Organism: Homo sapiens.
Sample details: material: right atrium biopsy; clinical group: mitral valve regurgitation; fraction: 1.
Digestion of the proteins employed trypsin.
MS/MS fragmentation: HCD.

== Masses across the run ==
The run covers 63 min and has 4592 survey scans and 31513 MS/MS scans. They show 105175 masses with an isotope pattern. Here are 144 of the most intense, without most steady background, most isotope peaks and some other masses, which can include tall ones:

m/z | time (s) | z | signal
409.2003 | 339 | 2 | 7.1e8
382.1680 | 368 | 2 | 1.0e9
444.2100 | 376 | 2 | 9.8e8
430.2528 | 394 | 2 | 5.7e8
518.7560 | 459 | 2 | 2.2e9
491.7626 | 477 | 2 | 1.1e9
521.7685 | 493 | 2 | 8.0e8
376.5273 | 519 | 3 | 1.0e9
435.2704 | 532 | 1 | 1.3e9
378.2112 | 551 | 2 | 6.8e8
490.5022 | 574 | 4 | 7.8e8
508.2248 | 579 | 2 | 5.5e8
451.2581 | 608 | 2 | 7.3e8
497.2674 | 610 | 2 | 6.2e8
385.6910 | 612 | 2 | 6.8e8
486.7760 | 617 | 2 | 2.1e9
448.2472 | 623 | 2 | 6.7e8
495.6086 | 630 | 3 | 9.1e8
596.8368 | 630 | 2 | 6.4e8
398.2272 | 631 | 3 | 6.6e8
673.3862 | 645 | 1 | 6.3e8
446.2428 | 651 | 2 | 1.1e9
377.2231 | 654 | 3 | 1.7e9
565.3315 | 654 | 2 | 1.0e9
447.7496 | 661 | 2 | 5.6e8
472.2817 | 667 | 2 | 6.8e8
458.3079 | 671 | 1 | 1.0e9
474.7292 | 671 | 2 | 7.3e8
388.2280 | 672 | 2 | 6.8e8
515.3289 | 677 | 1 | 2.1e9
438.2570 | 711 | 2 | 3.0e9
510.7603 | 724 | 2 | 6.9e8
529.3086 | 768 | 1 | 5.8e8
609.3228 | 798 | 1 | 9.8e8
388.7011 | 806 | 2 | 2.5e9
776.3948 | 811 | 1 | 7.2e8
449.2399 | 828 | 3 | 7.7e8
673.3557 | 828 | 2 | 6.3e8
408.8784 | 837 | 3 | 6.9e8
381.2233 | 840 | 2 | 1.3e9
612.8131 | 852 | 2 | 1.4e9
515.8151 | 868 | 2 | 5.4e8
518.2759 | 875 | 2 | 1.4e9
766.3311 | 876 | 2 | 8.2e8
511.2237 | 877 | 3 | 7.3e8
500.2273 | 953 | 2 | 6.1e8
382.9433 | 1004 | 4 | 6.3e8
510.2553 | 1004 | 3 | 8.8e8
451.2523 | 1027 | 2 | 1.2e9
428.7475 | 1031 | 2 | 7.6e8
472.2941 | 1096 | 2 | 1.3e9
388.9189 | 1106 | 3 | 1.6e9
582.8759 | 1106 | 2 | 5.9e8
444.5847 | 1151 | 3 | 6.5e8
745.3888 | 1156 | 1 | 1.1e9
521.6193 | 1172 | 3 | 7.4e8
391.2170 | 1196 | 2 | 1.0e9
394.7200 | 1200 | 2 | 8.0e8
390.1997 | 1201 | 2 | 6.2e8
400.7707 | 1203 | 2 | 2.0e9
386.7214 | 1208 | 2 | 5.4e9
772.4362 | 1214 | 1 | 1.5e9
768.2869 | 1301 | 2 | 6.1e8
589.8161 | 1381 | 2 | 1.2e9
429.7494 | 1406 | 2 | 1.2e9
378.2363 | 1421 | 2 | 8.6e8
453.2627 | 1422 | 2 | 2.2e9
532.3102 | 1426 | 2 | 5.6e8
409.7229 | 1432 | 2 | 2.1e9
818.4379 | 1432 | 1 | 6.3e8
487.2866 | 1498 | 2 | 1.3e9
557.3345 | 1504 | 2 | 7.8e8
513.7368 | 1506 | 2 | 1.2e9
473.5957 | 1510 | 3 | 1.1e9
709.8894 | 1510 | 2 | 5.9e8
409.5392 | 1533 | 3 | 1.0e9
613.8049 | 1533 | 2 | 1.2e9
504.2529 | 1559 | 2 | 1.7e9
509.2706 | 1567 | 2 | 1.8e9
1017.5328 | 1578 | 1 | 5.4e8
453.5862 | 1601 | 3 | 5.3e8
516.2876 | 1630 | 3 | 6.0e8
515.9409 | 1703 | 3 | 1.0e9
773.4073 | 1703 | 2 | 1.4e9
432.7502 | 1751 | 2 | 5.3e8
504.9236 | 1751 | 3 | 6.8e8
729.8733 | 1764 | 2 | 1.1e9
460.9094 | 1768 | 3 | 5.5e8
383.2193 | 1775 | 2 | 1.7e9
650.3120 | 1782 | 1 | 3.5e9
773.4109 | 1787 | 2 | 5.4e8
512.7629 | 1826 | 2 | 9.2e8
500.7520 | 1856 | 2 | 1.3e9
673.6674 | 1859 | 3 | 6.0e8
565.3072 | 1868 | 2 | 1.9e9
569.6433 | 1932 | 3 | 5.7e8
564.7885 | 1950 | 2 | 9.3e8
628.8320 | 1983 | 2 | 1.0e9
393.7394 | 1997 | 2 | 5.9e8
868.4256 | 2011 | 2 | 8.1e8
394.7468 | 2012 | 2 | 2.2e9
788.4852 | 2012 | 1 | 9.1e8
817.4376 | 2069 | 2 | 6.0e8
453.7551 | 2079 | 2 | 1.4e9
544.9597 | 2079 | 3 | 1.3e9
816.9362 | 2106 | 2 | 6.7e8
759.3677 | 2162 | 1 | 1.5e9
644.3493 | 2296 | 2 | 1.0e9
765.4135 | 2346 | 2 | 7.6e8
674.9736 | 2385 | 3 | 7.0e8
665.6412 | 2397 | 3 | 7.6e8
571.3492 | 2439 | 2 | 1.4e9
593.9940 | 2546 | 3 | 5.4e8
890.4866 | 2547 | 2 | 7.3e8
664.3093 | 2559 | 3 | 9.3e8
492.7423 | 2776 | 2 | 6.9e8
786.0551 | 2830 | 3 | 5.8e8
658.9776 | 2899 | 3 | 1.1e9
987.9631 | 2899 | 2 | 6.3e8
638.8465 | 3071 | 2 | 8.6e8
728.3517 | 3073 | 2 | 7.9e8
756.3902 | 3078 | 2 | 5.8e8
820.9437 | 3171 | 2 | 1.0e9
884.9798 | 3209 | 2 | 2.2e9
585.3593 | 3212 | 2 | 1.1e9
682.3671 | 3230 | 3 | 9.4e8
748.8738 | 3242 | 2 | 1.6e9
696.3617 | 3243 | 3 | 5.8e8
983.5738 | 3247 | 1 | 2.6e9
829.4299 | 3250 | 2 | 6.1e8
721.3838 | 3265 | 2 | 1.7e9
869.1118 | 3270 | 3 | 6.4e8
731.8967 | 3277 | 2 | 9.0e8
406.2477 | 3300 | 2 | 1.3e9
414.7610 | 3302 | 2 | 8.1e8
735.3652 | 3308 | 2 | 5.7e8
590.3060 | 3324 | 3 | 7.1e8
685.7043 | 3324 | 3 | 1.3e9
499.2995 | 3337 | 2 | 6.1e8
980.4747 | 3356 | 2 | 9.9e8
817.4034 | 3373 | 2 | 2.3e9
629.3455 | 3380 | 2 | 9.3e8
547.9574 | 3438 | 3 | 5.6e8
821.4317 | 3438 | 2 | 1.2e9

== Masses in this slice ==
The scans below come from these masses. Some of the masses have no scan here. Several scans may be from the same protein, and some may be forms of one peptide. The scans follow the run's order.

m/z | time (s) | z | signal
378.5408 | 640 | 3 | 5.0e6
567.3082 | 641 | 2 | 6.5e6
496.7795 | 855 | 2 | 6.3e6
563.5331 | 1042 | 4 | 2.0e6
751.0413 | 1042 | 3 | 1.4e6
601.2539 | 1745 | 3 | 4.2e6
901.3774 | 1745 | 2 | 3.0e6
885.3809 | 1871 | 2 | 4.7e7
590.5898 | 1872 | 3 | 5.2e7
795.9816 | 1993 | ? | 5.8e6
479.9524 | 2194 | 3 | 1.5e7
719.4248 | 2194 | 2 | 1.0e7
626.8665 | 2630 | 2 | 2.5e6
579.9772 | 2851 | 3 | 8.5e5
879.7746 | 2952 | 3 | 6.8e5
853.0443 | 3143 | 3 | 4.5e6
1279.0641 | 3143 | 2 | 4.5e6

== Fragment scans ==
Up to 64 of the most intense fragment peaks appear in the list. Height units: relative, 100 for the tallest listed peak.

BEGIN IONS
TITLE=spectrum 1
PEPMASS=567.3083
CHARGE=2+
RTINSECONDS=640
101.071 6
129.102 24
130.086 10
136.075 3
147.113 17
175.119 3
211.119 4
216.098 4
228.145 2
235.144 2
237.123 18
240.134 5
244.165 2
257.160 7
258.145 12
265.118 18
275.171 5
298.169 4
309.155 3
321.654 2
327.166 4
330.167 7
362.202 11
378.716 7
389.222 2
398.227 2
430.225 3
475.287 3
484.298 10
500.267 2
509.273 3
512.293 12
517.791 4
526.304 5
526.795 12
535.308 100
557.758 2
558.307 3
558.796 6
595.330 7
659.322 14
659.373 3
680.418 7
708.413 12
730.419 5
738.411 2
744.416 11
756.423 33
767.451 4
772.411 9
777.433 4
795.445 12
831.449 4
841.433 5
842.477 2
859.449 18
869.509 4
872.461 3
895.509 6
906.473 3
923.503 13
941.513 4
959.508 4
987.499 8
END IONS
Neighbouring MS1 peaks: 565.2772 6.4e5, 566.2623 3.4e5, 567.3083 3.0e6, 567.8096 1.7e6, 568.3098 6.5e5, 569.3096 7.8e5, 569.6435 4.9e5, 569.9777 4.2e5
Labelled peaks: {"y(1) +K": 147.113, "y(2) +Q": 275.171, "y(3) +S": 362.202, "y(4) +L": 475.287, "y(8)": 906.473, "b(2) +AR": 228.145, "b(5) +GNI": 512.293, "b(6) +M[Oxidation]": 659.322, "b(6)++": 330.167, "b(7) +L": 772.411, "b(8) +S": 859.449, "b(8)++": 430.225, "b(9) +Q": 987.499, "y(1)-H2O": 129.102, "y(1)-NH3": 130.086, "y(2)-H2O": 257.160, "y(2)-NH3": 258.145, "y(8)-CH4SO": 842.477, "b(2)-NH3": 211.119, "b(6)-CH4SO": 595.330, "b(6)-NH3++": 321.654, "b(7)-CH4SO": 708.413, "b(8)-CH4SO": 795.445, "b(8)-H2O": 841.433, "b(9)-CH4SO": 923.503, "a(5)": 484.298, "a(7)": 744.416, "a(8)": 831.449, "a(9)": 959.508, "precursor-CH4SO++": 535.308, "precursor-H2O++": 558.307, "precursor-NH3++": 558.796, "imm(Q)": 101.071}
Call: ARGNIM[Oxidation]LSQK - 0.99

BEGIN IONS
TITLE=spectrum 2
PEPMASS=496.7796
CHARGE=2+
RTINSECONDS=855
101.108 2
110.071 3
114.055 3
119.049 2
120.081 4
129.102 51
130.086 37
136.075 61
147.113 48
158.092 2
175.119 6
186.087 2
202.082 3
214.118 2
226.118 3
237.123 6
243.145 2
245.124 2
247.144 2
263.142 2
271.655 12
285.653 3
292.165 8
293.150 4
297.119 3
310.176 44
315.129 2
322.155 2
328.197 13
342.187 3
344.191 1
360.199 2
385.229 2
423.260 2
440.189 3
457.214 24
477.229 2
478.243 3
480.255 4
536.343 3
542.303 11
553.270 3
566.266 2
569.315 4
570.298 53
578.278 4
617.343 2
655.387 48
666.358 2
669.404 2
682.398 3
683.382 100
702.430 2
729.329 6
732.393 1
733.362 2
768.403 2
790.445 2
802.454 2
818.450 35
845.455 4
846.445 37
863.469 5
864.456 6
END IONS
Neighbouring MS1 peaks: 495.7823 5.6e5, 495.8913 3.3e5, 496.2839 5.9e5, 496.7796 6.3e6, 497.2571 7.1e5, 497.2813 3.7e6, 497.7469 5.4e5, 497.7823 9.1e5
Labelled peaks: {"y(1) +K": 147.113, "y(2) +Y": 310.176, "y(3) +I": 423.260, "y(4) +L": 536.343, "b(2) +AN": 186.087, "b(3) +R": 342.187, "b(4) +D": 457.214, "b(5) +L": 570.298, "b(5)++": 285.653, "b(6) +I": 683.382, "b(7) +Y": 846.445, "y(1)-H2O": 129.102, "y(1)-NH3": 130.086, "y(2)-H2O": 292.165, "y(2)-NH3": 293.150, "y(6)-NH3": 790.445, "b(4)-NH3": 440.189, "b(5)-NH3": 553.270, "b(6)-NH3": 666.358, "a(2)": 158.092, "a(5)": 542.303, "a(6)": 655.387, "a(7)": 818.450, "imm(K)": 101.108, "imm(Y)": 136.075}
Call: ANRDLIYK - 0.99

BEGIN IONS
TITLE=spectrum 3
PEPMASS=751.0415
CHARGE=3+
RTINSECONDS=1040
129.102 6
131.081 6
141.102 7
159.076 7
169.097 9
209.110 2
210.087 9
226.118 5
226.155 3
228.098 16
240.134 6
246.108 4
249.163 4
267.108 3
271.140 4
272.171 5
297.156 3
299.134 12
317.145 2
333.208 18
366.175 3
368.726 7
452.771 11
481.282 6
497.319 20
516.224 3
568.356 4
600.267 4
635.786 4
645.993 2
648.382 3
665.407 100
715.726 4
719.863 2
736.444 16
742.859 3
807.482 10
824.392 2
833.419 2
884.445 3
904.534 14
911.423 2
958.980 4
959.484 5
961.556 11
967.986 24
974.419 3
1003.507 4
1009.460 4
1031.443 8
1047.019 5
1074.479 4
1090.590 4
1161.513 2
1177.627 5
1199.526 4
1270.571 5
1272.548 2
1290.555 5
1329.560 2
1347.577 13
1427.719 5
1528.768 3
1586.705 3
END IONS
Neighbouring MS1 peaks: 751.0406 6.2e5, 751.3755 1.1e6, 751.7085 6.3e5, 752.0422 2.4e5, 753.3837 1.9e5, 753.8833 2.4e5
Labelled peaks: {"y(2) +PR": 272.171, "y(4) +PK": 497.319, "y(4)++": 249.163, "y(5) +A": 568.356, "y(6) +P": 665.407, "y(6)++": 333.208, "y(7) +A": 736.444, "y(7)++": 368.726, "y(8) +A": 807.482, "y(9) +P": 904.534, "y(9)++": 452.771, "y(10) +G": 961.556, "y(10)++": 481.282, "y(11) +E": 1090.590, "y(12) +S": 1177.627, "y(14) +SY": 1427.719, "y(15) +T": 1528.768, "y(16)++ +H": 833.419, "y(19)++ +PAT": 967.986, "y(20)++ +A": 1003.507, "y(21)++ +S": 1047.019, "b(2) +AS": 159.076, "b(3) +S": 246.108, "b(4) +A": 317.145, "b(9)": 824.392, "b(10) +S": 911.423, "b(11) +Y": 1074.479, "b(12) +S": 1161.513, "b(13) +E": 1290.555, "b(14) +G": 1347.577, "b(17) +PAA": 1586.705, "y(6)-NH3": 648.382, "y(19)-H2O++": 958.980, "b(3)-H2O": 228.098, "b(4)-H2O": 299.134, "b(13)-H2O": 1272.548, "b(14)-H2O": 1329.560, "a(2)": 131.081, "internal-AP-CO": 141.102, "internal-AP": 169.097, "internal-GPA": 226.118, "internal-PK": 226.155, "internal-APA": 240.134, "internal-GPAA": 297.156, "y(19)-H2O++ iso1": 959.484}
Call: ASSAPATHTSYSEGPAAPAPKPR - 0.99

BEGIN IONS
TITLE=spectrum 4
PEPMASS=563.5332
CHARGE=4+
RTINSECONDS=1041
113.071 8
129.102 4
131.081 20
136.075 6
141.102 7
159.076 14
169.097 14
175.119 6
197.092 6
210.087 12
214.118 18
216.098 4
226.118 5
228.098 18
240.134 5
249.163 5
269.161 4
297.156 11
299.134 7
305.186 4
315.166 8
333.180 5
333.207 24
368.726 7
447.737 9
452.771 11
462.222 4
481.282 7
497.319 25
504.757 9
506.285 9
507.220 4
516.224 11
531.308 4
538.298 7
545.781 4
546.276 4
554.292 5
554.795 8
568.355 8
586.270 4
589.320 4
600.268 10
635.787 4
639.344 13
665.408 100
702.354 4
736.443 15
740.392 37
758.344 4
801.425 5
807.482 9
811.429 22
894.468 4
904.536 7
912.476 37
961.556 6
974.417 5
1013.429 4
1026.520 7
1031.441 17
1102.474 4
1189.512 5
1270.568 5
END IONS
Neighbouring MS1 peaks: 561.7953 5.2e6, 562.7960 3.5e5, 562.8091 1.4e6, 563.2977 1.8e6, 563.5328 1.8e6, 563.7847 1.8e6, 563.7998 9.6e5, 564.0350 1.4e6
Same neutral mass as scan 3, in a different charge state and at about the same time. Shared peaks include scan 3's y(6)++, y(7), y(7)++, y(8), y(9), y(9)++, y(10) and y(10)++.
Labelled peaks: {"y(1) +R": 175.119, "y(4) +PKP": 497.319, "y(4)++": 249.163, "y(5) +A": 568.355, "y(6) +P": 665.408, "y(6)++": 333.207, "y(7) +A": 736.443, "y(7)++": 368.726, "y(8) +A": 807.482, "y(9) +P": 904.536, "y(9)++": 452.771, "y(10) +G": 961.556, "y(10)++": 481.282, "y(12)++ +SE": 589.320, "b(2) +AS": 159.076, "b(16)++": 758.344, "b(3)-H2O": 228.098, "b(4)-H2O": 299.134, "a(2)": 131.081, "internal-AP-CO": 141.102, "internal-AP": 169.097, "internal-GPA": 226.118, "internal-APA": 240.134, "internal-GPAA": 297.156, "imm(Y)": 136.075}
Call: ASSAPATHTSYSEGPAAPAPKPR - 0.90

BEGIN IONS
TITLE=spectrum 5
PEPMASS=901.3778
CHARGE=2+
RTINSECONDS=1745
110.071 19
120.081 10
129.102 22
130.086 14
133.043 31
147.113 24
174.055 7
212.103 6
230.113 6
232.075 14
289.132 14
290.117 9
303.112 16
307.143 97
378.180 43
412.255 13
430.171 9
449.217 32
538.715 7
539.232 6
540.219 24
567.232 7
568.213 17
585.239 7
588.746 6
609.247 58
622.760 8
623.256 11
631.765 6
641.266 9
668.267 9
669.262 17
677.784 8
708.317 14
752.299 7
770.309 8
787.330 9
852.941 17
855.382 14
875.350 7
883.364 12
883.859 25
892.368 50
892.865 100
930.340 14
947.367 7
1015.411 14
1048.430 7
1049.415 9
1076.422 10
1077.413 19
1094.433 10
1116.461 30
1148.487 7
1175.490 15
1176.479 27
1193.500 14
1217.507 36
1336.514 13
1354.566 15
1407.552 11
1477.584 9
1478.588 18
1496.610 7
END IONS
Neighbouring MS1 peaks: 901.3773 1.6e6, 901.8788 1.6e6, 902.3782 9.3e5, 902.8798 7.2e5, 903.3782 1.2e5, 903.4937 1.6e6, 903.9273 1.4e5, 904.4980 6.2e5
Labelled peaks: {"y(1) +K": 147.113, "y(2) +C[Carbamidomethyl]": 307.143, "y(3) +A": 378.180, "y(4) +A": 449.217, "y(5) +C[Carbamidomethyl]": 609.247, "y(6) +V": 708.317, "y(7) +F": 855.382, "y(8) +C[Carbamidomethyl]": 1015.411, "y(9) +T": 1116.461, "y(10) +T": 1217.507, "y(11) +H": 1354.566, "y(11)++": 677.784, "b(2) +QT": 230.113, "b(4) +W[Dioxidation]H": 585.239, "b(6) +TT": 787.330, "b(7) +C[Carbamidomethyl]": 947.367, "b(8) +F": 1094.433, "b(9) +V": 1193.500, "y(1)-H2O": 129.102, "y(1)-NH3": 130.086, "y(2)-H2O": 289.132, "y(2)-NH3": 290.117, "b(2)-H2O": 212.103, "b(3)-H2O": 430.171, "b(4)-H2O": 567.232, "b(4)-NH3": 568.213, "b(5)-NH3": 669.262, "b(6)-NH3": 770.309, "b(7)-NH3": 930.340, "b(8)-H2O": 1076.422, "b(8)-NH3": 1077.413, "b(8)-H2O++": 538.715, "b(9)-H2O": 1175.490, "b(9)-NH3": 1176.479, "b(9)-NH3++": 588.746, "b(10)-NH3": 1336.514, "b(11)-NH3": 1407.552, "b(12)-H2O": 1477.584, "b(12)-NH3": 1478.588, "precursor-H2O++": 892.368, "precursor-NH3++": 892.865, "internal-C[Carbamidomethyl]A": 232.075, "internal-C[Carbamidomethyl]AA": 303.112, "imm(H)": 110.071, "imm(F)": 120.081, "imm(C(cam))": 133.043}
Call: QTW[Dioxidation]HTTC[Carbamidomethyl]FVC[Carbamidomethyl]AAC[Carbamidomethyl]K - 0.90

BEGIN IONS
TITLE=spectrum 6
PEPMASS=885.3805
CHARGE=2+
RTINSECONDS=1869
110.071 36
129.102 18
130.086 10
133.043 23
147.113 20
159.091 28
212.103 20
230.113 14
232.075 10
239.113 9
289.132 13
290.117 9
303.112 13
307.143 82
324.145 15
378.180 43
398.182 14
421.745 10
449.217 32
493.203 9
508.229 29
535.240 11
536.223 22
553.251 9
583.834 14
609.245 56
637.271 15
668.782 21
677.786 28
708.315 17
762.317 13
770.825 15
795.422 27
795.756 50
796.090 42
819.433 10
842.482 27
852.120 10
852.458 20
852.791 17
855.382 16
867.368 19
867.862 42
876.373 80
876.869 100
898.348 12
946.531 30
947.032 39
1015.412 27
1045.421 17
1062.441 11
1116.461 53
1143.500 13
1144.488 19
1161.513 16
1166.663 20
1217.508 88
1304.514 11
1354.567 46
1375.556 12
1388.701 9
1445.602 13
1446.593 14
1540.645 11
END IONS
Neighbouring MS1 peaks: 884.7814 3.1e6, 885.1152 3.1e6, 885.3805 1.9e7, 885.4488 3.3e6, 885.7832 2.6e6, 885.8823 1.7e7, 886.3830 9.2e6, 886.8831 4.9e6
Compared with scan 5, this peptide measures about 31.99 Da lighter. The peaks in common include that scan's y(5), y(6), y(7), y(8), y(9), y(10), y(11) and y(11)++. Shifted by that mass: scan 5's b(4) to 553.251, b(8) to 1062.441, b(9) to 1161.513.
Labelled peaks: {"y(1) +K": 147.113, "y(2) +C[Carbamidomethyl]": 307.143, "y(3) +A": 378.180, "y(4) +A": 449.217, "y(5) +C[Carbamidomethyl]": 609.245, "y(6) +V": 708.315, "y(7) +F": 855.382, "y(8) +C[Carbamidomethyl]": 1015.412, "y(9) +T": 1116.461, "y(10) +T": 1217.508, "y(11) +H": 1354.567, "y(11)++": 677.786, "y(12) +W": 1540.645, "y(12)++": 770.825, "b(2) +QT": 230.113, "b(4) +WH": 553.251, "b(8)": 1062.441, "b(9) +V": 1161.513, "y(1)-H2O": 129.102, "y(1)-NH3": 130.086, "y(2)-H2O": 289.132, "y(2)-NH3": 290.117, "y(11)-H2O++": 668.782, "y(12)-NH3++": 762.317, "b(2)-H2O": 212.103, "b(3)-H2O": 398.182, "b(4)-H2O": 535.240, "b(4)-NH3": 536.223, "b(5)-NH3": 637.271, "b(7)-NH3": 898.348, "b(8)-NH3": 1045.421, "b(9)-H2O": 1143.500, "b(9)-NH3": 1144.488, "b(10)-NH3": 1304.514, "b(11)-NH3": 1375.556, "b(12)-H2O": 1445.602, "b(12)-NH3": 1446.593, "precursor-H2O++": 876.373, "precursor-NH3++": 876.869, "internal-C[Carbamidomethyl]A": 232.075, "internal-HT": 239.113, "internal-C[Carbamidomethyl]AA": 303.112, "internal-WH": 324.145, "imm(H)": 110.071, "imm(C(cam))": 133.043, "imm(W)": 159.091}
Call: QTWHTTC[Carbamidomethyl]FVC[Carbamidomethyl]AAC[Carbamidomethyl]K - 0.99

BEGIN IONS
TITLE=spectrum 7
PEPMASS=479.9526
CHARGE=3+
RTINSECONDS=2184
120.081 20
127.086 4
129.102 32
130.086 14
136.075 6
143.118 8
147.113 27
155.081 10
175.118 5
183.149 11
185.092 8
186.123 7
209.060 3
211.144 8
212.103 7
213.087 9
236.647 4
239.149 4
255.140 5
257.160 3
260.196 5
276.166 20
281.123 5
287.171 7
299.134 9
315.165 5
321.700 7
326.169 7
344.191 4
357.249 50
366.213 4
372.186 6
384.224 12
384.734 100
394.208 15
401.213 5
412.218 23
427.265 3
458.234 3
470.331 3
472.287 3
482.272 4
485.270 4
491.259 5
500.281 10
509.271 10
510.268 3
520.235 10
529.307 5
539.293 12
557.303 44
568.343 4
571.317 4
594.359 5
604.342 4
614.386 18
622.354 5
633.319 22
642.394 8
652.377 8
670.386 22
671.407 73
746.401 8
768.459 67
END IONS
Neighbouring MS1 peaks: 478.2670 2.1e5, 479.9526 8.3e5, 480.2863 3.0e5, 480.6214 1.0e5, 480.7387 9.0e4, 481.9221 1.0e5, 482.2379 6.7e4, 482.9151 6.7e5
Labelled peaks: {"y(1) +K": 147.113, "y(2) +I": 260.196, "y(3) +P": 357.249, "y(4) +L": 470.331, "y(6) +GS": 614.386, "y(7) +G": 671.407, "y(8) +P": 768.459, "y(8)++": 384.734, "b(2) +GK": 186.123, "b(3) +A": 257.160, "b(4) +S": 344.191, "b(5) +G": 401.213, "b(6) +V": 500.281, "b(7) +G": 557.303, "b(8) +L": 670.386, "b(9)++ +P": 384.224, "y(1)-H2O": 129.102, "y(1)-NH3": 130.086, "b(3)-H2O": 239.149, "b(3)-H2O++": 120.081, "b(6)-H2O": 482.272, "b(7)-H2O": 539.293, "b(8)-H2O": 652.377, "a(6)": 472.287, "a(7)": 529.307, "a(8)": 642.394, "internal-PG-CO": 127.086, "internal-PG": 155.081, "internal-LP-CO": 183.149, "internal-LP": 211.144, "internal-PGG": 212.103, "internal-KAS": 287.171, "internal-PGGS": 299.134, "internal-ASGV": 315.165, "internal-PGGSL": 412.218, "internal-PGGSLP": 509.271}
Call: GKASGVGLPGGSLPIK - 0.99

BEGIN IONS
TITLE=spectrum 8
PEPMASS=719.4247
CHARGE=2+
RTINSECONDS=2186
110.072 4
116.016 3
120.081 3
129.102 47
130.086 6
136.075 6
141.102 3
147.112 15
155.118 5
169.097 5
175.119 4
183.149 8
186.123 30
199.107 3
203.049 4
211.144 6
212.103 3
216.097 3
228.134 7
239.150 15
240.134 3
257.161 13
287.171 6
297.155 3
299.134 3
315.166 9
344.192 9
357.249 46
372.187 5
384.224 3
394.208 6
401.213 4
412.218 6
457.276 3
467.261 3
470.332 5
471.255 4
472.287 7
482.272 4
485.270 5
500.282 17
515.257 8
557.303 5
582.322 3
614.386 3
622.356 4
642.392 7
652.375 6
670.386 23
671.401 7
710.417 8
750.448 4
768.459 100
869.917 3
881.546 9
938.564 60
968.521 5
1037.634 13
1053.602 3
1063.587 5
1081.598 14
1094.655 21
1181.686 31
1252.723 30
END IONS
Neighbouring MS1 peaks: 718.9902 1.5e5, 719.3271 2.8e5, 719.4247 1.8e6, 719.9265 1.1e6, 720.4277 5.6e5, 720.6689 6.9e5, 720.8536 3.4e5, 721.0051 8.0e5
The same neutral mass as scan 7, at another charge and at about the same time. The peaks in common include that scan's b(8), b(9)++, y(1), y(3), y(4), y(6), y(7) and y(8).
Labelled peaks: {"y(1) +K": 147.112, "y(3) +PI": 357.249, "y(4) +L": 470.332, "y(6) +GS": 614.386, "y(7) +G": 671.401, "y(8) +P": 768.459, "y(9) +L": 881.546, "y(10) +G": 938.564, "y(11) +V": 1037.634, "y(12) +G": 1094.655, "y(13) +S": 1181.686, "y(14) +A": 1252.723, "b(2) +GK": 186.123, "b(3) +A": 257.161, "b(4) +S": 344.192, "b(5) +G": 401.213, "b(6) +V": 500.282, "b(7) +G": 557.303, "b(8) +L": 670.386, "b(9)++ +P": 384.224, "b(12) +GGS": 968.521, "b(13) +L": 1081.598, "y(1)-H2O": 129.102, "y(1)-NH3": 130.086, "y(8)-H2O": 750.448, "b(2)-NH3": 169.097, "b(3)-H2O": 239.150, "b(3)-NH3": 240.134, "b(6)-H2O": 482.272, "b(8)-H2O": 652.375, "b(13)-H2O": 1063.587, "a(6)": 472.287, "a(8)": 642.392, "a(13)": 1053.602, "precursor-H2O++": 710.417, "internal-LP-CO": 183.149, "internal-LP": 211.144, "internal-PGG": 212.103, "internal-ASG": 216.097, "internal-KAS": 287.171, "internal-PGGS": 299.134, "internal-ASGV": 315.166, "internal-PGGSL": 412.218}
Call: GKASGVGLPGGSLPIK - 0.99

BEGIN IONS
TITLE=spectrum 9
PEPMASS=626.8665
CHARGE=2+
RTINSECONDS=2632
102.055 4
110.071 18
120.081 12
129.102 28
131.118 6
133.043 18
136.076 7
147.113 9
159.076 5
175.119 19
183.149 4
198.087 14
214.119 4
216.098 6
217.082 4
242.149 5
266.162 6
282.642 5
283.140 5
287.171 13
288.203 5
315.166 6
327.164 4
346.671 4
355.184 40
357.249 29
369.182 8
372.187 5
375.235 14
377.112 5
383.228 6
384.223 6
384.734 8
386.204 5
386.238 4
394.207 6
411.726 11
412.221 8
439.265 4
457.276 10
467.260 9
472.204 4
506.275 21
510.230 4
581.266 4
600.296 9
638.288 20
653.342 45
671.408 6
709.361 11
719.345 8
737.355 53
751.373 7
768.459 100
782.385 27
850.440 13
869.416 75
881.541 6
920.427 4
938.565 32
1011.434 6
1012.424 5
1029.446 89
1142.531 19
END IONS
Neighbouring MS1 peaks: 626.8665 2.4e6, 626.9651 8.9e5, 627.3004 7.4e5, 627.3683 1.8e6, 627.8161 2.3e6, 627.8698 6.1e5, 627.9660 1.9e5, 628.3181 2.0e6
Against scan 8, the neutral mass is about 185.12 Da lighter. Shared peaks include scan 8's y(1), y(3), y(7), y(8), y(9) and y(10). Shifted by that mass: that scan's b(4) to 159.076 (b(2) here), b(5) to 216.098 (b(3) here), b(6) to 315.166 (b(4) here), b(7) to 372.187 (b(5) here).
Labelled peaks: {"y(1) +K": 147.113, "y(3) +PI": 357.249, "y(7)": 671.408, "y(8) +P": 768.459, "y(8)++": 384.734, "y(9) +L": 881.541, "y(10) +G": 938.565, "b(2) +AS": 159.076, "b(3) +G": 216.098, "b(4) +V": 315.166, "b(5) +G": 372.187, "y(1)-H2O": 129.102, "b(3)-H2O": 198.087, "b(6)-H2O": 467.260, "a(4)": 287.171, "internal-GVG": 214.119, "internal-PGGSL": 412.221}
Call: ASGVGLPGGSLPIK - 0.99

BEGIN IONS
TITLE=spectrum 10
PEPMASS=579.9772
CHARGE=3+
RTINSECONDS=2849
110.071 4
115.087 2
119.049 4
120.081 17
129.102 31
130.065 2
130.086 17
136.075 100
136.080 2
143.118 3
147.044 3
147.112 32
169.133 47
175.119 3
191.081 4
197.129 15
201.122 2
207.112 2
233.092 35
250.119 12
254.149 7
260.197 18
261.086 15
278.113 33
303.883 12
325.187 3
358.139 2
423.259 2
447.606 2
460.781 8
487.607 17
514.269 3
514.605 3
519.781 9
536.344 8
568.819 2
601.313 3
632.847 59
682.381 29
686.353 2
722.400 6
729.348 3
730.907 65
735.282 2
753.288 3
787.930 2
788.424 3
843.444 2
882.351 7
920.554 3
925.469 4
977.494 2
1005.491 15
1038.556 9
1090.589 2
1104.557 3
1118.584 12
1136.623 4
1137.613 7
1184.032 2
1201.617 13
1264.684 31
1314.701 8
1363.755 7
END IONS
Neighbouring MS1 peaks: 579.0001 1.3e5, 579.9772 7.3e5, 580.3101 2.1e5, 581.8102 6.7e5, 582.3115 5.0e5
Labelled peaks: {"y(1) +K": 147.112, "y(2) +L": 260.197, "y(3) +Y": 423.259, "y(4) +L": 536.344, "y(7) +LRD": 920.554, "y(7)++": 460.781, "y(9) +SE": 1136.623, "y(9)++": 568.819, "y(11) +GA": 1264.684, "y(11)++": 632.847, "y(12) +V": 1363.755, "y(12)++": 682.381, "y(13)++ +P": 730.907, "y(13)+++": 487.607, "y(14)++ +N": 787.930, "b(2) +YN": 278.113, "y(1)-H2O": 129.102, "y(1)-NH3": 130.086, "y(13)-NH3++": 722.400, "b(2)-NH3": 261.086, "b(3)-NH3": 358.139, "a(2)": 250.119, "internal-PV-CO": 169.133, "internal-PV": 197.129, "internal-PVG": 254.149, "internal-PVGA": 325.187, "imm(Y)": 136.075}
Call: YNPVGASELRDLYLK - 0.99

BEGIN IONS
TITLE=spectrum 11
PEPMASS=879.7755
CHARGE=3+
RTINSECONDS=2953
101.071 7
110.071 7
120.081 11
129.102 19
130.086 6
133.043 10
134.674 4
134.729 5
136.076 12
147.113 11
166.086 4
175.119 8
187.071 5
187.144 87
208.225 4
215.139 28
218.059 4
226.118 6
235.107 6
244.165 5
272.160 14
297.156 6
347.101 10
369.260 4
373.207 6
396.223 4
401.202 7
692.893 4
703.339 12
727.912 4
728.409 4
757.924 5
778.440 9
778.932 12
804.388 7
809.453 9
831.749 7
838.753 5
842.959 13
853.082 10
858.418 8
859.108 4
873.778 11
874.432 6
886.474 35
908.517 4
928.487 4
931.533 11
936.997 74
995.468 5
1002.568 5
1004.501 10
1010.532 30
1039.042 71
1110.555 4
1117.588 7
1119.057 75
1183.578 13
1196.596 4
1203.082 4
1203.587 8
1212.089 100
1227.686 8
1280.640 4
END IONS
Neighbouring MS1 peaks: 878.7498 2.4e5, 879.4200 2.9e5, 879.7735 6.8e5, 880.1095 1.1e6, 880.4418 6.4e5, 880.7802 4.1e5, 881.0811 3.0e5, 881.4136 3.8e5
Labelled peaks: {"y(1) +R": 175.119, "y(9)": 931.533, "y(10) +A": 1002.568, "y(12) +PQ": 1227.686, "y(14)++ +AR": 727.912, "y(15)++ +T": 778.440, "y(16)++ +Q[Deamidated]": 842.959, "y(17)++ +S": 886.474, "y(18)++ +T": 936.997, "y(19)++ +F": 1010.532, "y(20)++ +G": 1039.042, "y(21)++ +C[Carbamidomethyl]": 1119.057, "y(22)++ +E": 1183.578, "y(23)++ +G": 1212.089, "b(2) +TL": 215.139, "b(3) +G": 272.160, "b(4) +E": 401.202, "y(18)-NH3++": 928.487, "y(23)-H2O++": 1203.082, "y(23)-NH3++": 1203.587, "a(2)": 187.144, "a(3)": 244.165, "a(4)": 373.207, "internal-GE": 187.071, "internal-C[Carbamidomethyl]G": 218.059, "internal-PQ": 226.118, "internal-PQA": 297.156, "internal-GEC[Carbamidomethyl]": 347.101, "imm(Q)": 101.071, "imm(F)": 120.081, "imm(C(cam))": 133.043, "y(14)++ iso1": 728.409}
Call: TLGEC[Carbamidomethyl]GFTSQ[Deamidated]TARPQAPATVGLAFR - 0.60; else TLGEC[Carbamidomethyl]GFTSQTARPQ[Deamidated]APATVGLAFR - 0.25
The site of the modification is ambiguous.

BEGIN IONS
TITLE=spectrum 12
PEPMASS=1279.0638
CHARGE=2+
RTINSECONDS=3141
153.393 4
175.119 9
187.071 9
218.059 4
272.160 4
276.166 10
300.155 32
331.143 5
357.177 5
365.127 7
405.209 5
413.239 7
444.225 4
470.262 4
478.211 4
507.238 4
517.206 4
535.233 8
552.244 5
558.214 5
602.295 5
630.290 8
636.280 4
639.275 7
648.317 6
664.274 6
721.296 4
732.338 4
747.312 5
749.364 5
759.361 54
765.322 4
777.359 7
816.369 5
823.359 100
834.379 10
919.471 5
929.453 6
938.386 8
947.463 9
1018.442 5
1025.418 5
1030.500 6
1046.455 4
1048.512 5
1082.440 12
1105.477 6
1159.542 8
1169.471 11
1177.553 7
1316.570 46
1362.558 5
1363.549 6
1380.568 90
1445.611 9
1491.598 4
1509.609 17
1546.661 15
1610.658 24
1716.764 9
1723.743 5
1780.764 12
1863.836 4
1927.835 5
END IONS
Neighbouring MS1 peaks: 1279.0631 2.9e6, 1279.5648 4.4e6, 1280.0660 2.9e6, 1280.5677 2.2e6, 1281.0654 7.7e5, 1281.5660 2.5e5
Labelled peaks: {"y(1) +R": 175.119, "y(2) +T": 276.166, "y(3) +E": 405.209, "y(4) +M[Oxidation]": 552.244, "y(5) +S": 639.275, "y(7) +PS": 823.359, "y(8) +D": 938.386, "y(9) +S": 1025.418, "y(10) +G": 1082.440, "y(11) +S": 1169.471, "y(13) +PN": 1380.568, "y(14) +E": 1509.609, "y(15) +T": 1610.658, "y(16) +L": 1723.743, "y(17) +G": 1780.764, "y(18) +F": 1927.835, "b(2) +GE": 187.071, "b(3) +L": 300.155, "b(4) +L": 413.239, "b(5) +G": 470.262, "b(6) +C[Carbamidomethyl]": 630.290, "b(7) +F": 777.359, "b(8) +G": 834.379, "b(9) +L": 947.463, "b(10) +T": 1048.512, "b(11) +E": 1177.553, "y(7)-CH4SO": 759.361, "y(10)-CH4SO": 1018.442, "y(11)-CH4SO": 1105.477, "y(13)-CH4SO": 1316.570, "y(13)-H2O": 1362.558, "y(13)-NH3": 1363.549, "y(14)-CH4SO": 1445.611, "y(14)-H2O": 1491.598, "y(15)-CH4SO": 1546.661, "y(18)-CH4SO": 1863.836, "b(8)-H2O": 816.369, "b(9)-H2O": 929.453, "b(10)-H2O": 1030.500, "b(11)-H2O": 1159.542, "b(17)-H2O": 1716.764, "a(3)": 272.160, "a(6)": 602.295, "a(7)": 749.364, "a(9)": 919.471, "internal-GC[Carbamidomethyl]": 218.059, "internal-LGC[Carbamidomethyl]": 331.143, "internal-GC[Carbamidomethyl]F": 365.127, "internal-LLGC[Carbamidomethyl]": 444.225, "internal-LGC[Carbamidomethyl]F": 478.211, "internal-PNSGSD": 558.214}
Call: GELLGC[Carbamidomethyl]FGLTEPNSGSDPSSM[Oxidation]ETR - 0.99

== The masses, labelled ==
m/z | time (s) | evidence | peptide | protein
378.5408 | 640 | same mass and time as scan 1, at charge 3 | ARGNIM[Oxidation]LSQK | HSD17B4
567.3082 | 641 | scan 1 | ARGNIM[Oxidation]LSQK | HSD17B4
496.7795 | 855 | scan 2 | ANRDLIYK | CTNNA1
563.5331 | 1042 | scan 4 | ASSAPATHTSYSEGPAAPAPKPR | LDB3
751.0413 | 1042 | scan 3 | ASSAPATHTSYSEGPAAPAPKPR | LDB3
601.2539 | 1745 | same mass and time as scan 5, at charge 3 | QTW[Dioxidation]HTTC[Carbamidomethyl]FVC[Carbamidomethyl]AAC[Carbamidomethyl]K | LDB3
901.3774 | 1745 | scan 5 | QTW[Dioxidation]HTTC[Carbamidomethyl]FVC[Carbamidomethyl]AAC[Carbamidomethyl]K | LDB3
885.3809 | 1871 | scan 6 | QTWHTTC[Carbamidomethyl]FVC[Carbamidomethyl]AAC[Carbamidomethyl]K | LDB3
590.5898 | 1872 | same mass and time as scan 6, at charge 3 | QTWHTTC[Carbamidomethyl]FVC[Carbamidomethyl]AAC[Carbamidomethyl]K | LDB3
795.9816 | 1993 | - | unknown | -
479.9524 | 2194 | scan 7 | GKASGVGLPGGSLPIK | LDB3
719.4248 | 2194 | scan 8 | GKASGVGLPGGSLPIK | LDB3
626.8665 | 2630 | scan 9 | ASGVGLPGGSLPIK | LDB3
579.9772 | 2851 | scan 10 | YNPVGASELRDLYLK | AMPD3 (or a close relative)
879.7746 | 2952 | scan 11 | TLGEC[Carbamidomethyl]GFTSQ[Deamidated]TARPQAPATVGLAFR (site uncertain) | ELOB
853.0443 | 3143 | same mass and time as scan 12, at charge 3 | GELLGC[Carbamidomethyl]FGLTEPNSGSDPSSM[Oxidation]ETR | GCDH
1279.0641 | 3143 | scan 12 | GELLGC[Carbamidomethyl]FGLTEPNSGSDPSSM[Oxidation]ETR | GCDH

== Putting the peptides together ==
- Scans 3, 4, 5, 6, 7, 8 and 9: 4 peptides of LIM domain-binding protein 3 (LDB3, O75112). These scans cover residues 220-235, 374-396 and 627-640 of its 727 residues.